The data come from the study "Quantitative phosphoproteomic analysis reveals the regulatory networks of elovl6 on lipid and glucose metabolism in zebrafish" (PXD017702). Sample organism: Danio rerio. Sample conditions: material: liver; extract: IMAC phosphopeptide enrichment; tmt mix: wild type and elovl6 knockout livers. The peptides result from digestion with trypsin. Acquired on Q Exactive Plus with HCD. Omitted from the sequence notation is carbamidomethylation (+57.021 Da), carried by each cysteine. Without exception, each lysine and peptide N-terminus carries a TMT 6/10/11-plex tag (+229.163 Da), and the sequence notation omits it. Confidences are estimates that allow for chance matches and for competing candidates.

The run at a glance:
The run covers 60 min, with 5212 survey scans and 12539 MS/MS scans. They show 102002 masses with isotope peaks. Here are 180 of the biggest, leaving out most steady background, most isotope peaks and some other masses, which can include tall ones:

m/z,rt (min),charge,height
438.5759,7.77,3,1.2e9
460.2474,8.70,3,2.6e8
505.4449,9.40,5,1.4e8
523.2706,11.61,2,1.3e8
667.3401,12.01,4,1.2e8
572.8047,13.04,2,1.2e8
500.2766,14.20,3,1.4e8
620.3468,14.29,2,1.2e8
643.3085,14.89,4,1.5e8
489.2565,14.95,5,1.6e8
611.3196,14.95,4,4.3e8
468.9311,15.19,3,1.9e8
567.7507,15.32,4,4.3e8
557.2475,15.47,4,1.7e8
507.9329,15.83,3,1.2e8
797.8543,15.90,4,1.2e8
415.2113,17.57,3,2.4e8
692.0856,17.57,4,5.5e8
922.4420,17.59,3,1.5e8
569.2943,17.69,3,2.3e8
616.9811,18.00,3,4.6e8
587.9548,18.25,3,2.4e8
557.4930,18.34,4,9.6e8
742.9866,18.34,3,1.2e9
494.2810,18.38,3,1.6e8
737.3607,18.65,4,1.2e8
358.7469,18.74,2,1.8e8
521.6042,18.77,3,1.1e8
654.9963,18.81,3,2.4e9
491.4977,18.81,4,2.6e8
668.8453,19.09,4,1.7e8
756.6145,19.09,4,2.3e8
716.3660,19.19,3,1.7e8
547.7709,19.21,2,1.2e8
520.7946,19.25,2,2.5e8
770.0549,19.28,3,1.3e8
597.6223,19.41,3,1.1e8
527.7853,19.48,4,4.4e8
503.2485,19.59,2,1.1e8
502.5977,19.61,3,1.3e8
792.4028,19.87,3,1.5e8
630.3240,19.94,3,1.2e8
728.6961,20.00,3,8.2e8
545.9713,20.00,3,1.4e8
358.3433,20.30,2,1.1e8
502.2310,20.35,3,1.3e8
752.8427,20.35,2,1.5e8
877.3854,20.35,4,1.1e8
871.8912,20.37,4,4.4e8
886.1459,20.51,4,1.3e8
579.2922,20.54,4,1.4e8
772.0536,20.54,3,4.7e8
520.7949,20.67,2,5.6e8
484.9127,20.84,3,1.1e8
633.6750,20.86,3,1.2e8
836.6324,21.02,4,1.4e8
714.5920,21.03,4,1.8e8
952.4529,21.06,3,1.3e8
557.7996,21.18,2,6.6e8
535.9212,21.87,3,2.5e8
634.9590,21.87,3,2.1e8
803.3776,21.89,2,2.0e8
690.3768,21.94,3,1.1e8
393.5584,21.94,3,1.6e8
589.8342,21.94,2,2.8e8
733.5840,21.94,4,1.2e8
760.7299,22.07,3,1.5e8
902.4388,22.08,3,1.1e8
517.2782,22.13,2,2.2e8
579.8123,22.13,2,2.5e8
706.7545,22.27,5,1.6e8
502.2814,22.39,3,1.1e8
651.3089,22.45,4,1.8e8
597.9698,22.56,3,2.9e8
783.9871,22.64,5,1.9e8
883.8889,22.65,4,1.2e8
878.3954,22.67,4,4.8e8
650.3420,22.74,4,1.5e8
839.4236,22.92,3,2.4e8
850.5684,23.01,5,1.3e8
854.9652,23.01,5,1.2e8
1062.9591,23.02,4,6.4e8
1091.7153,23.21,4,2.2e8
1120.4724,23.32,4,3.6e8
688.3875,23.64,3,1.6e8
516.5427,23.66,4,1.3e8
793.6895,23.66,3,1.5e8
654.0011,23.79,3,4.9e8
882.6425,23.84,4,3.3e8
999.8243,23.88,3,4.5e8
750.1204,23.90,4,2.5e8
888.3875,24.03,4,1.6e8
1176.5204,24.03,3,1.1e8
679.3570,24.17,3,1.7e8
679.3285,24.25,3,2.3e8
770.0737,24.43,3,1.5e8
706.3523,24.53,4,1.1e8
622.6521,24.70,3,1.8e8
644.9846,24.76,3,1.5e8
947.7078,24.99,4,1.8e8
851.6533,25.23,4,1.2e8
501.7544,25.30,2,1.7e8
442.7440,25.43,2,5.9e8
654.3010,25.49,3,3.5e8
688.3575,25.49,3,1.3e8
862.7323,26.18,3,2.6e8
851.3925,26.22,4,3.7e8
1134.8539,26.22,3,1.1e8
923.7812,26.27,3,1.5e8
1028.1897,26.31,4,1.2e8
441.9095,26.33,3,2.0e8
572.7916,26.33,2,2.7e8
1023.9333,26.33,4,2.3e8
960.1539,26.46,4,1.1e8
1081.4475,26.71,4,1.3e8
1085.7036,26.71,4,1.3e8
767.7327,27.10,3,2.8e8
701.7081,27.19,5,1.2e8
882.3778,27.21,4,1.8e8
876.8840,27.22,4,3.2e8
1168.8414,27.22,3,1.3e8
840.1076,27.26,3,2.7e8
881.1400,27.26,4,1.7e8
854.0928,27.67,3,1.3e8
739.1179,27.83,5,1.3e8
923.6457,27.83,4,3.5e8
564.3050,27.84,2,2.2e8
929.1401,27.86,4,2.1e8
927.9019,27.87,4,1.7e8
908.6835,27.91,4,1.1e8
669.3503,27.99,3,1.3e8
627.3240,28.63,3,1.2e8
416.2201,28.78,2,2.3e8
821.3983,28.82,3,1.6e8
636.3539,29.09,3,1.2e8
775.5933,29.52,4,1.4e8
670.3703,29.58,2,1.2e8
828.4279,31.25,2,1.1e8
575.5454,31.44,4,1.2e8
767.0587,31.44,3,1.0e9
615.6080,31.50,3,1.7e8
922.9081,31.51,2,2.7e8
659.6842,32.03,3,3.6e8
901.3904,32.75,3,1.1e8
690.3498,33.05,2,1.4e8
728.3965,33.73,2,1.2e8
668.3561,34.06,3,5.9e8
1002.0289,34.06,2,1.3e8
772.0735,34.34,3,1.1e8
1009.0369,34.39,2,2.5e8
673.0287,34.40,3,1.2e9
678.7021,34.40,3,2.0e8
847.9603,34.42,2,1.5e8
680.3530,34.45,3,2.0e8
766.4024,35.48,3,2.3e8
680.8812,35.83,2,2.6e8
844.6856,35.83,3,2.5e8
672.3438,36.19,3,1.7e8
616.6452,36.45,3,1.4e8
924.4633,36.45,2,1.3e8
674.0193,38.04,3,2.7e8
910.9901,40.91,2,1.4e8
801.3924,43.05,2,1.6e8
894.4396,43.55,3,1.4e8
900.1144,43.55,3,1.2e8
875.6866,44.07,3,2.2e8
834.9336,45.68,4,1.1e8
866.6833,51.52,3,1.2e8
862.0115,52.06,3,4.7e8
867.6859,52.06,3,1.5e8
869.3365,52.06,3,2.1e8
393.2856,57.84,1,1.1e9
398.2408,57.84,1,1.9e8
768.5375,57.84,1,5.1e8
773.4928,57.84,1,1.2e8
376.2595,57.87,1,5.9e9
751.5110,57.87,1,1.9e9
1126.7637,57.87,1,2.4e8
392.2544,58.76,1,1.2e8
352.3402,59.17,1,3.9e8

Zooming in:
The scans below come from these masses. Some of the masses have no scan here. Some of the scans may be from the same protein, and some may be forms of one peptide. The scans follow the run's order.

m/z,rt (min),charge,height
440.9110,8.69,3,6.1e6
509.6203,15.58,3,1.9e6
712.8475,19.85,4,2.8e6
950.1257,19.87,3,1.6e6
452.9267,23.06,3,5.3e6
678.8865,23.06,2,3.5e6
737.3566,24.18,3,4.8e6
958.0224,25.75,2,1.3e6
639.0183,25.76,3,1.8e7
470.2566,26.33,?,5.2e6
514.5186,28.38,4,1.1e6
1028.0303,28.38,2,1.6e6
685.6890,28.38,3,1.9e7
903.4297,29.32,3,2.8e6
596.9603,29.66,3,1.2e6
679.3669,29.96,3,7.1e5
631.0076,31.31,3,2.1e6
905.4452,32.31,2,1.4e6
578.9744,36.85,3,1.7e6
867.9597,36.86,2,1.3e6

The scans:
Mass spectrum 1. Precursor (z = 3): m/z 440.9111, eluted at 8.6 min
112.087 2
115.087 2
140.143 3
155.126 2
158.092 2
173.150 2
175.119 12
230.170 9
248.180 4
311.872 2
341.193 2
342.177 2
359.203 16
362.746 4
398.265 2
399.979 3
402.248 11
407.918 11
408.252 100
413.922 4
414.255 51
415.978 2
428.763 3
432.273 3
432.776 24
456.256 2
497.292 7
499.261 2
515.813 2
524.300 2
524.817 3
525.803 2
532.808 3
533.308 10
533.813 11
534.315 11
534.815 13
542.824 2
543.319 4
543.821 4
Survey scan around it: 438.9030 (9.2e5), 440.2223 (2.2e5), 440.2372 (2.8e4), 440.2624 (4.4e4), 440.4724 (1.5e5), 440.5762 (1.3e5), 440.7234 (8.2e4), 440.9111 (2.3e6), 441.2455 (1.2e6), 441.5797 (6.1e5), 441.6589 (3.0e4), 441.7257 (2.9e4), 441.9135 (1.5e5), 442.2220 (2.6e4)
What each peak is: none
Sequence: no confident match

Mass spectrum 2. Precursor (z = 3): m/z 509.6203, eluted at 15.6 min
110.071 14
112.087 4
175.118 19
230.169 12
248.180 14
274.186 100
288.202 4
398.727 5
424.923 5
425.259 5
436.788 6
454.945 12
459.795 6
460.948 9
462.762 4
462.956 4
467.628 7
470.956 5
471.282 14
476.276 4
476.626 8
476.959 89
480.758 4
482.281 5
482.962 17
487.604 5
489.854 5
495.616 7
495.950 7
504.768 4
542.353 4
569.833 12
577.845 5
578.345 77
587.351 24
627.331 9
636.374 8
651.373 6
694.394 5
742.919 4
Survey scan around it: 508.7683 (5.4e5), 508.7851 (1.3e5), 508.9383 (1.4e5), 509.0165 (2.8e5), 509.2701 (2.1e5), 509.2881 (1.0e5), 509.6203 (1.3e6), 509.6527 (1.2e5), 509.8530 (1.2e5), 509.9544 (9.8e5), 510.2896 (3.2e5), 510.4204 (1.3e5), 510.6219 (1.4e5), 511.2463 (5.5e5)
What each peak is: 175.118 (y1); 274.186 (y2); 436.788 (b3^2+); 627.331 (b6^2+); 578.345 (b6-H3PO4^2+); 476.959 (precursor-H3PO4^3+); 112.087 (imm(R-NH3)); 230.169 (cleaved tag)
Sequence: RKES(ph)VDVR, low

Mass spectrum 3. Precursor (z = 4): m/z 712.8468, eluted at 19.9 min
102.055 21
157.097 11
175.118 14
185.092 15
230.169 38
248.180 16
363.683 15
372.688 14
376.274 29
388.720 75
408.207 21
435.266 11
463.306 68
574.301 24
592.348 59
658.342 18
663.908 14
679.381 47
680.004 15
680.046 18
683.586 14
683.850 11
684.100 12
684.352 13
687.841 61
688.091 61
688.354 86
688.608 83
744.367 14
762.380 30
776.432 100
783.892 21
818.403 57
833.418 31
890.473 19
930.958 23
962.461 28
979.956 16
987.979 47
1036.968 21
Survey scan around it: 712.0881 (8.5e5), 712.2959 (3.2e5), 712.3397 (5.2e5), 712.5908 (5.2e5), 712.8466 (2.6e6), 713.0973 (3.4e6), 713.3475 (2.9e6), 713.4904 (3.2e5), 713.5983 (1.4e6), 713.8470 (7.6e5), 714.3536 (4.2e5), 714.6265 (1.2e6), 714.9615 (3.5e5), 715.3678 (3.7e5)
What each peak is: 376.274 (y1); 463.306 (y2); 592.348 (y3); 679.381 (y4); 776.432 (y5); 388.720 (y5^2+); 890.473 (y6); 574.301 (b3); 762.380 (b5); 833.418 (b6); 962.461 (b7); 783.892 (b10^2+); 1036.968 (b14^2+); 744.367 (b5-H2O); 818.403 (b11-H3PO4^2+); 930.958 (b13-H3PO4^2+); 987.979 (b14-H3PO4^2+); 688.354 (precursor-H3PO4^4+); 157.097 (int PS-CO); 185.092 (int PS); 102.055 (imm(E)); 230.169 (cleaved tag); 688.608 (precursor-H3PO4^4+ isotope)
Sequence: TQDSTAESCKS(ph)PQNPSESK, high

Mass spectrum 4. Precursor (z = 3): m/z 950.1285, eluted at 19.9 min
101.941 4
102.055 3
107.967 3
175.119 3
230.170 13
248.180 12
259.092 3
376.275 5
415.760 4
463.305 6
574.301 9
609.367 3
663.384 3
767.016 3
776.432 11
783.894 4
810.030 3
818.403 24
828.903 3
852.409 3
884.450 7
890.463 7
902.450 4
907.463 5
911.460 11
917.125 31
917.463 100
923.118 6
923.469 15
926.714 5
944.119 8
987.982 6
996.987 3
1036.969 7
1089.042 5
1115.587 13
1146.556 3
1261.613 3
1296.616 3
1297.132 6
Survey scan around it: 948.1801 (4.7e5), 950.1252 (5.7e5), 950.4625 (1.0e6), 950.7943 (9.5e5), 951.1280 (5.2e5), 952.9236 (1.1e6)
The same neutral mass as scan 3, in a different charge state and at about the same time. Recurring here: scan 3's b3, b10^2+, b14^2+, y1, y2 and y5.
What each peak is: 376.275 (y1); 463.305 (y2); 776.432 (y5); 1115.587 (y8); 574.301 (b3); 783.894 (b10^2+); 1036.969 (b14^2+); 1089.042 (y16-H3PO4^2+); 1146.556 (y17-H3PO4^2+); 818.403 (b11-H3PO4^2+); 987.982 (b14-H3PO4^2+); 917.463 (precursor-H3PO4^3+); 944.119 (precursor-H2O^3+); 102.055 (imm(E)); 230.170 (cleaved tag)
Sequence: TQDSTAESCKS(ph)PQNPSESK, high

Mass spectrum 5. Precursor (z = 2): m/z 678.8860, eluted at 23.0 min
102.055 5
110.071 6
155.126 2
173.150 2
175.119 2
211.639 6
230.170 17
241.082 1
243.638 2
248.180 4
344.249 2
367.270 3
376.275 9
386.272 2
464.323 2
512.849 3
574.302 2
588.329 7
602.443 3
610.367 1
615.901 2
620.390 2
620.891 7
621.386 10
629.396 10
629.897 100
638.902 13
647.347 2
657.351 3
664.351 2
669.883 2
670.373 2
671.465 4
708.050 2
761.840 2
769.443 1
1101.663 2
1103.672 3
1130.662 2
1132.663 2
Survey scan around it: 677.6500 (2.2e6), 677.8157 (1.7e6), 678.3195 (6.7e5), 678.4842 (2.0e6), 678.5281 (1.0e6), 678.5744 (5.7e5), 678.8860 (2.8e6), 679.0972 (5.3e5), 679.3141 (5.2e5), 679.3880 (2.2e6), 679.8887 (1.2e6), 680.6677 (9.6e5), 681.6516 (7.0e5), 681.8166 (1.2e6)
What each peak is: 376.275 (y1); 602.443 (y3); 769.443 (y4); 386.272 (b1); 588.329 (b3); 671.465 (y4-H3PO4); 657.351 (b4-H3PO4); 629.897 (precursor-H3PO4^2+); 669.883 (precursor-H2O^2+); 670.373 (precursor-NH3^2+); 230.170 (cleaved tag)
Sequence: RSDS(ph)LIK, low

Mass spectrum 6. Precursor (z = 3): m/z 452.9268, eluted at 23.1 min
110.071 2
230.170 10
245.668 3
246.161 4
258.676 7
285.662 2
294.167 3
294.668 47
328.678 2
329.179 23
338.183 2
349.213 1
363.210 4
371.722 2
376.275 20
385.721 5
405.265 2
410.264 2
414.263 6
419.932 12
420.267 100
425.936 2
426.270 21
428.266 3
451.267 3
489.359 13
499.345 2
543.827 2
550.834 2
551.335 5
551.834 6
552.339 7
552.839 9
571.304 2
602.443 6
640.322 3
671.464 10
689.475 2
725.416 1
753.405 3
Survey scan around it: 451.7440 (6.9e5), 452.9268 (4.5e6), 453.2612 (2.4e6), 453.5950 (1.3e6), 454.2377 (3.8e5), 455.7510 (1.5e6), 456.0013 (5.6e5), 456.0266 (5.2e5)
What each peak is: 376.275 (y1); 489.359 (y2); 602.443 (y3); 294.668 (b3^2+); 671.464 (y4-H3PO4); 571.304 (b3-NH3); 285.662 (b3-H2O^2+); 329.179 (b4-H3PO4^2+); 385.721 (b5-H3PO4^2+); 420.267 (precursor-H3PO4^3+); 230.170 (cleaved tag)
Sequence: RSDS(ph)LIK, low

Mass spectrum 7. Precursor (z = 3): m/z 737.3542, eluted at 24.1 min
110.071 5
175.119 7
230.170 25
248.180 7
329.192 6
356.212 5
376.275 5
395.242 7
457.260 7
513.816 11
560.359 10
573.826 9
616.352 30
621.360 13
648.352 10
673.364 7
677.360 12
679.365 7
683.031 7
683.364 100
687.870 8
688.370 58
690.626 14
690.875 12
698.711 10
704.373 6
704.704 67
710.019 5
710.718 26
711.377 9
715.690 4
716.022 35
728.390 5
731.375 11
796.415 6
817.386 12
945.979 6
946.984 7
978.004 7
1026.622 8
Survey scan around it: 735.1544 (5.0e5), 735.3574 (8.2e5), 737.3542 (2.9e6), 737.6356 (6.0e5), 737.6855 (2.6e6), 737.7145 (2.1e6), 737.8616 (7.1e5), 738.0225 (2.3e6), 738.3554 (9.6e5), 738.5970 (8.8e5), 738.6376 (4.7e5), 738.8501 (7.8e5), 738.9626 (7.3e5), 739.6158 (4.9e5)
What each peak is: 376.275 (y1); 560.359 (y3); 648.352 (y9^2+); 616.352 (y9-CH4SO^2+); 457.260 (b3-H3PO4); 817.386 (b7-H3PO4); 704.704 (precursor-H3PO4^3+); 716.022 (precursor-CH4SO^3+); 230.170 (cleaved tag)
Sequence: SAS(ph)SASDM(ox)PSTFRPSK, low or S(ph)ASSASDM(ox)PSTFRPSK, very low or SASS(ph)ASDM(ox)PSTFRPSK, very low or SASSAS(ph)DM(ox)PSTFRPSK, very low
The site of the modification is ambiguous.

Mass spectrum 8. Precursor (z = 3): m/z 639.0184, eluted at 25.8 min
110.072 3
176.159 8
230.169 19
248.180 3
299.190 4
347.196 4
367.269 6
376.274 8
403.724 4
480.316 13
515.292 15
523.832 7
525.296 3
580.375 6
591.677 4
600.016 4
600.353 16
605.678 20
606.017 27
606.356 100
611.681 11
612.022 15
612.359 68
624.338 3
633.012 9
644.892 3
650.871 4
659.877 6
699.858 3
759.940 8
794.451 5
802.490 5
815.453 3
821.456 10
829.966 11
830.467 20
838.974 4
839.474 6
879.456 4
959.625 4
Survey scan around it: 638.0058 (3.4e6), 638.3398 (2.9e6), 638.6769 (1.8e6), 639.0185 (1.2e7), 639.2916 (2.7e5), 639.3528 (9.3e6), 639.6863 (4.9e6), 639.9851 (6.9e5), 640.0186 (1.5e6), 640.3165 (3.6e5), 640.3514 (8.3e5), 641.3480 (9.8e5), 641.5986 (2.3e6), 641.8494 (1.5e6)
What each peak is: 376.274 (y1); 367.269 (y2^2+); 959.625 (y4); 480.316 (y4^2+); 523.832 (y5^2+); 580.375 (y6^2+); 644.892 (y7^2+); 759.940 (y9^2+); 606.356 (precursor-H3PO4^3+); 633.012 (precursor-H2O^3+); 230.169 (cleaved tag)
Sequence: S(ph)TEELSPEKK, high or ST(ph)EELSPEKK, very low
The site of the modification is ambiguous.

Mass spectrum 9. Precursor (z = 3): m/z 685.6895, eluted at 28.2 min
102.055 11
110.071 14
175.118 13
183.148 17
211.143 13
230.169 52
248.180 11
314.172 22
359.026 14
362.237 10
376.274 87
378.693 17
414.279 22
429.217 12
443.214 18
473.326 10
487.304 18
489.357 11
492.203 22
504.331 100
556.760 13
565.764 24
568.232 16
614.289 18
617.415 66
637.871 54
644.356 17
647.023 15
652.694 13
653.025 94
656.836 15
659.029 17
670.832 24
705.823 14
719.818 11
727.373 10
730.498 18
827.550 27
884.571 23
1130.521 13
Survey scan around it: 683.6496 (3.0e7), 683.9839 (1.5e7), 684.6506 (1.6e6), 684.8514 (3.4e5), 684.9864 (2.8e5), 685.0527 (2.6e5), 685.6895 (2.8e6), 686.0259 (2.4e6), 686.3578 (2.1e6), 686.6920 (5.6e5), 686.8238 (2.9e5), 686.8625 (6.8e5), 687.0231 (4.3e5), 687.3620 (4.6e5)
What each peak is: 376.274 (y1); 504.331 (y2); 617.415 (y3); 730.498 (y4); 827.550 (y5); 414.279 (y5^2+); 884.571 (y6); 492.203 (b6^2+); 719.818 (b11^2+); 487.304 (y2-NH3); 314.172 (b4-H3PO4^2+); 378.693 (b5-H3PO4^2+); 443.214 (b6-H3PO4^2+); 1130.521 (b9-H3PO4); 565.764 (b9-H3PO4^2+); 614.289 (b10-H3PO4^2+); 670.832 (b11-H3PO4^2+); 727.373 (b12-H3PO4^2+); 653.025 (precursor-H3PO4^3+); 183.148 (int PL-CO); 211.143 (int PL); 102.055 (imm(E)); 230.169 (cleaved tag)
Sequence: RDGS(ph)EESTGPLLQK, very high

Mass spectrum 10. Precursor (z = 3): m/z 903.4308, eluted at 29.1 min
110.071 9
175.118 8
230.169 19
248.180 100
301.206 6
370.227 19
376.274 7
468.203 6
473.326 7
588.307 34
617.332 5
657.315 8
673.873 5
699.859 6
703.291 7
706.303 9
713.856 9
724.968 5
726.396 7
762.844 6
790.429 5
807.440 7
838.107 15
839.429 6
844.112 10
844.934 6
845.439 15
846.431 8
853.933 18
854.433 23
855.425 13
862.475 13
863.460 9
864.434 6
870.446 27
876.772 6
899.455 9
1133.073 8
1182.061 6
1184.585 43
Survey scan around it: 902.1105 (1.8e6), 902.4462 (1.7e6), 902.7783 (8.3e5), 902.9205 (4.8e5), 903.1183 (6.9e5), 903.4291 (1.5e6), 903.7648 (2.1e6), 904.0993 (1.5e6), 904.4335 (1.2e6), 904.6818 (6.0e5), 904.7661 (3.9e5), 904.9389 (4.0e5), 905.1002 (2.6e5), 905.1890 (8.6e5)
What each peak is: none
Sequence: none found

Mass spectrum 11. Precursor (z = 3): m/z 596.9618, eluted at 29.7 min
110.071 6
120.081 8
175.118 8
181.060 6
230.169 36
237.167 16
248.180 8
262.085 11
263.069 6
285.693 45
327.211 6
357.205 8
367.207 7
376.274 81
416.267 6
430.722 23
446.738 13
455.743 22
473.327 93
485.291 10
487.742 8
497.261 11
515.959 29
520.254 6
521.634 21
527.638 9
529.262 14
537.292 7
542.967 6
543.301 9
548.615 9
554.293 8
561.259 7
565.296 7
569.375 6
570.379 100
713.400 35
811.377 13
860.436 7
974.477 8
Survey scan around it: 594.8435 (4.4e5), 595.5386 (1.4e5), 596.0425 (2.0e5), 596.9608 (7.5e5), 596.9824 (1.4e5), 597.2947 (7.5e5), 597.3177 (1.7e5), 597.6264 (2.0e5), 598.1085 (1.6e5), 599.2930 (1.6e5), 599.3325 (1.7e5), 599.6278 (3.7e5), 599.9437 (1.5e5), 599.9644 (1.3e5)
What each peak is: 376.274 (y1); 473.327 (y2); 237.167 (y2^2+); 570.379 (y3); 285.693 (y3^2+); 416.267 (b2); 811.377 (b5); 485.291 (b3-H3PO4); 713.400 (b5-H3PO4); 860.436 (b6-H3PO4); 974.477 (b7-H3PO4); 262.085 (int M(ox)N); 263.069 (int DM(ox)); 230.169 (cleaved tag)
Sequence: SVS(ph)LDM(ox)NM(ox)PPK, high or S(ph)VSLDM(ox)NM(ox)PPK, very low
The site of the modification is ambiguous.

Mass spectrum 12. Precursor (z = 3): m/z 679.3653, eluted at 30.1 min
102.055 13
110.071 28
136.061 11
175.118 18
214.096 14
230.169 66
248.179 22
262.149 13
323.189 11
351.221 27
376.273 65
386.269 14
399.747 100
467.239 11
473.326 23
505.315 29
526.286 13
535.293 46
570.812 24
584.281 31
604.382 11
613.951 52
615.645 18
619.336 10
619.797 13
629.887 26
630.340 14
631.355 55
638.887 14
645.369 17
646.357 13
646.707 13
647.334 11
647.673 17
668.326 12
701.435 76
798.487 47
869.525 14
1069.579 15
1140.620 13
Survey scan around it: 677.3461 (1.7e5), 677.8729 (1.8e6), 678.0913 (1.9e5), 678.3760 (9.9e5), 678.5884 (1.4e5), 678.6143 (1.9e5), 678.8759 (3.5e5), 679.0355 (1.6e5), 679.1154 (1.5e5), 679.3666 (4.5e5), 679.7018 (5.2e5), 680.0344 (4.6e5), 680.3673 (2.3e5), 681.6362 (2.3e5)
What each peak is: 376.273 (y1); 505.315 (y2); 604.382 (y3); 701.435 (y4); 351.221 (y4^2+); 798.487 (y5); 399.747 (y5^2+); 869.525 (y6); 386.269 (b1); 584.281 (b8^2+); 619.797 (b9^2+); 668.326 (b10^2+); 467.239 (b6-H2O^2+); 1069.579 (b8-H3PO4); 535.293 (b8-H3PO4^2+); 1140.620 (b9-H3PO4); 570.812 (b9-H3PO4^2+); 619.336 (b10-H3PO4^2+); 646.707 (precursor-H3PO4^3+); 102.055 (imm(E)); 230.169 (cleaved tag)
Sequence: RPSTS(ph)LTDAPPVEK, low or RPS(ph)TSLTDAPPVEK, very low or RPSTSLT(ph)DAPPVEK, very low or RPST(ph)SLTDAPPVEK, very low
The site of the modification is ambiguous.

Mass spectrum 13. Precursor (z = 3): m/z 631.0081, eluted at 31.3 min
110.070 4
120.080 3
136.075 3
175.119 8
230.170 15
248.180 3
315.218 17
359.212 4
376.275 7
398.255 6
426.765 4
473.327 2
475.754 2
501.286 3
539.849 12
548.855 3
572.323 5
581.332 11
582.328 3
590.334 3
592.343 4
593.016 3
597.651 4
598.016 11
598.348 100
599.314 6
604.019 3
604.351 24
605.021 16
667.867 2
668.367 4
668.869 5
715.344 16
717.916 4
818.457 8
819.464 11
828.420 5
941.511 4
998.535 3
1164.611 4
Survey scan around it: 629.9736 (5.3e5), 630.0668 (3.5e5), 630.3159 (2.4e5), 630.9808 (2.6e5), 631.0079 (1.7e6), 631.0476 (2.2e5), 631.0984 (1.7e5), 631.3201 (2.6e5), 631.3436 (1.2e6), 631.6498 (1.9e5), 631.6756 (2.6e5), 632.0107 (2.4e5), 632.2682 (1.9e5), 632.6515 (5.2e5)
What each peak is: 175.119 (y1); 315.218 (y3^2+); 475.754 (y6^2+); 359.212 (b1); 715.344 (b5); 828.420 (b6); 941.511 (b7); 998.535 (b8); 398.255 (y5-H3PO4^2+); 426.765 (y6-H3PO4^2+); 539.849 (y8-H3PO4^2+); 717.916 (y12-H3PO4^2+); 1164.611 (b10-H3PO4); 598.348 (precursor-H3PO4^3+); 230.170 (cleaved tag)
Sequence: EGPSDLLGPS(ph)PKR, very high

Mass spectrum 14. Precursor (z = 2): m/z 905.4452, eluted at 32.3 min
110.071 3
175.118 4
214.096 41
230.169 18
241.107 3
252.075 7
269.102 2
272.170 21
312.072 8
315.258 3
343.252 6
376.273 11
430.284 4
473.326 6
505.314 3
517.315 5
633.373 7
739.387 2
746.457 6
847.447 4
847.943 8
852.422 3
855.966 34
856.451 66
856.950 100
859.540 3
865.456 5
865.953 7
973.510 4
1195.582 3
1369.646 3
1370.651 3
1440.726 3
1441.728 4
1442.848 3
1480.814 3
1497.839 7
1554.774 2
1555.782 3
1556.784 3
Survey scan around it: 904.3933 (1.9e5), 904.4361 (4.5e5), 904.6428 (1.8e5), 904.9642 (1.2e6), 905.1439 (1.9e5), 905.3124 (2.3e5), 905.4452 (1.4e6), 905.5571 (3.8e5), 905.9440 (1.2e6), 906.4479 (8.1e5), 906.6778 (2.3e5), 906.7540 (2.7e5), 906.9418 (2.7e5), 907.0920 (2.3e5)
What each peak is: 175.118 (y1); 272.170 (y2); 343.252 (b1); 430.284 (b2); 517.315 (b3); 973.510 (b8); 739.387 (y7-H3PO4); 1195.582 (y12-H3PO4); 1369.646 (y14-H3PO4); 1440.726 (b13-H3PO4); 315.258 (a1); 856.451 (precursor-H3PO4^2+); 230.169 (cleaved tag); 856.950 (precursor-H3PO4^2+ isotope); 1370.651 (y14-H3PO4 isotope); 1441.728 (b13-H3PO4 isotope)
Sequence: LSSPSQGSPGMLS(ph)PR, high

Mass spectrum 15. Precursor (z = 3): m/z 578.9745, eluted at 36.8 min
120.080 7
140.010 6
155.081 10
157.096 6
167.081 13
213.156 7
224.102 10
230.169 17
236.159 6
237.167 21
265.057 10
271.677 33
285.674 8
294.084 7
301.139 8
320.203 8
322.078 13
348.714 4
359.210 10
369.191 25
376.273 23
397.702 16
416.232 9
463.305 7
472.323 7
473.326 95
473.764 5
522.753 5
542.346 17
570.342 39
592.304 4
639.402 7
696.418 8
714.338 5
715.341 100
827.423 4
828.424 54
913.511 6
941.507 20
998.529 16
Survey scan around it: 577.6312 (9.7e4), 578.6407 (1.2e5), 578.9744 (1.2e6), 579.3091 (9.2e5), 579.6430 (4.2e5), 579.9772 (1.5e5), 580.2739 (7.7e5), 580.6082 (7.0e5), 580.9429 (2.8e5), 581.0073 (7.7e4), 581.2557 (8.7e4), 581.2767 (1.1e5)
Relative to scan 13, this peptide measures about 156.10 Da lighter. Shared peaks include that scan's b1, b5, b6, b7 and b8. Shifted by that mass, divided by the ion's charge: scan 13's y3^2+ to 237.167 (y2^2+ here), y6^2+ to 397.702 (y5^2+ here).
What each peak is: 376.273 (y1); 473.326 (y2); 237.167 (y2^2+); 369.191 (y4^2+); 397.702 (y5^2+); 359.210 (b1); 416.232 (b2); 715.341 (b5); 828.424 (b6); 941.507 (b7); 998.529 (b8); 542.346 (y3-H3PO4); 271.677 (y3-H3PO4^2+); 639.402 (y4-H3PO4); 320.203 (y4-H3PO4^2+); 696.418 (y5-H3PO4); 348.714 (y5-H3PO4^2+); 913.511 (a7); 155.081 (int GP); 265.057 (int PS(ph)); 322.078 (int GPS(ph)); 230.169 (cleaved tag)
Sequence: EGPSDLLGPS(ph)PK, very high

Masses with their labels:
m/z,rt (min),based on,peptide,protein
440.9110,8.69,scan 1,unknown,-
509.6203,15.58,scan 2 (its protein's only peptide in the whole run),RKES(ph)VDVR (uncertain),"pde8b, if the peptide is right (rests on one peptide)"
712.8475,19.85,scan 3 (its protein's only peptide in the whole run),TQDSTAESCKS(ph)PQNPSESK,rtf2 (rests on one peptide)
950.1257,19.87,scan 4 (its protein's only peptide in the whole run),TQDSTAESCKS(ph)PQNPSESK,rtf2 (rests on one peptide)
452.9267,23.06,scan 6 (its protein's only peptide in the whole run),RSDS(ph)LIK (uncertain),"fhip1b, if the peptide is right (rests on one peptide)"
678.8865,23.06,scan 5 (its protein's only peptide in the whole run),RSDS(ph)LIK (only a guess),"fhip1b, if the peptide is right (rests on one peptide)"
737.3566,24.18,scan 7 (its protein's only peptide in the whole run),SAS(ph)SASDM(ox)PSTFRPSK (site uncertain),srgap2 (rests on one peptide)
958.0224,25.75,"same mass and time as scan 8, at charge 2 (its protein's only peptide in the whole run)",S(ph)TEELSPEKK (site uncertain),erbin (rests on one peptide)
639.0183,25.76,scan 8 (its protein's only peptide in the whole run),S(ph)TEELSPEKK (site uncertain),erbin (rests on one peptide)
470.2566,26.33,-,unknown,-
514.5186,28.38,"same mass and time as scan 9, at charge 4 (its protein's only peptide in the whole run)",RDGS(ph)EESTGPLLQK,smg9 (rests on one peptide)
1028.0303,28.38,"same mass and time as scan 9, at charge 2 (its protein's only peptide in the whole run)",RDGS(ph)EESTGPLLQK,smg9 (rests on one peptide)
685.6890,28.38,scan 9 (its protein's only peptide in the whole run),RDGS(ph)EESTGPLLQK,smg9 (rests on one peptide)
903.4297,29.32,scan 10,unknown,-
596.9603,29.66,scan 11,SVS(ph)LDM(ox)NM(ox)PPK (site uncertain),ncoa2
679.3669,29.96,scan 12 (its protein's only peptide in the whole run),RPSTS(ph)LTDAPPVEK (site uncertain),ppp1r10 (rests on one peptide)
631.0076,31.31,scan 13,EGPSDLLGPS(ph)PKR,ncoa2
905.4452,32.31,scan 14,LSSPSQGSPGMLS(ph)PR,ncoa2
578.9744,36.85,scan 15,EGPSDLLGPS(ph)PK,ncoa2
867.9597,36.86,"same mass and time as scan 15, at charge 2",EGPSDLLGPS(ph)PK,ncoa2

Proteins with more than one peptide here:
- Scans 11, 13, 14 and 15: 4 peptides of Nuclear receptor coactivator 2 (ncoa2, Q98TW1). These scans cover residues 21-33, 464-478 and 873-883 of its 1505 residues.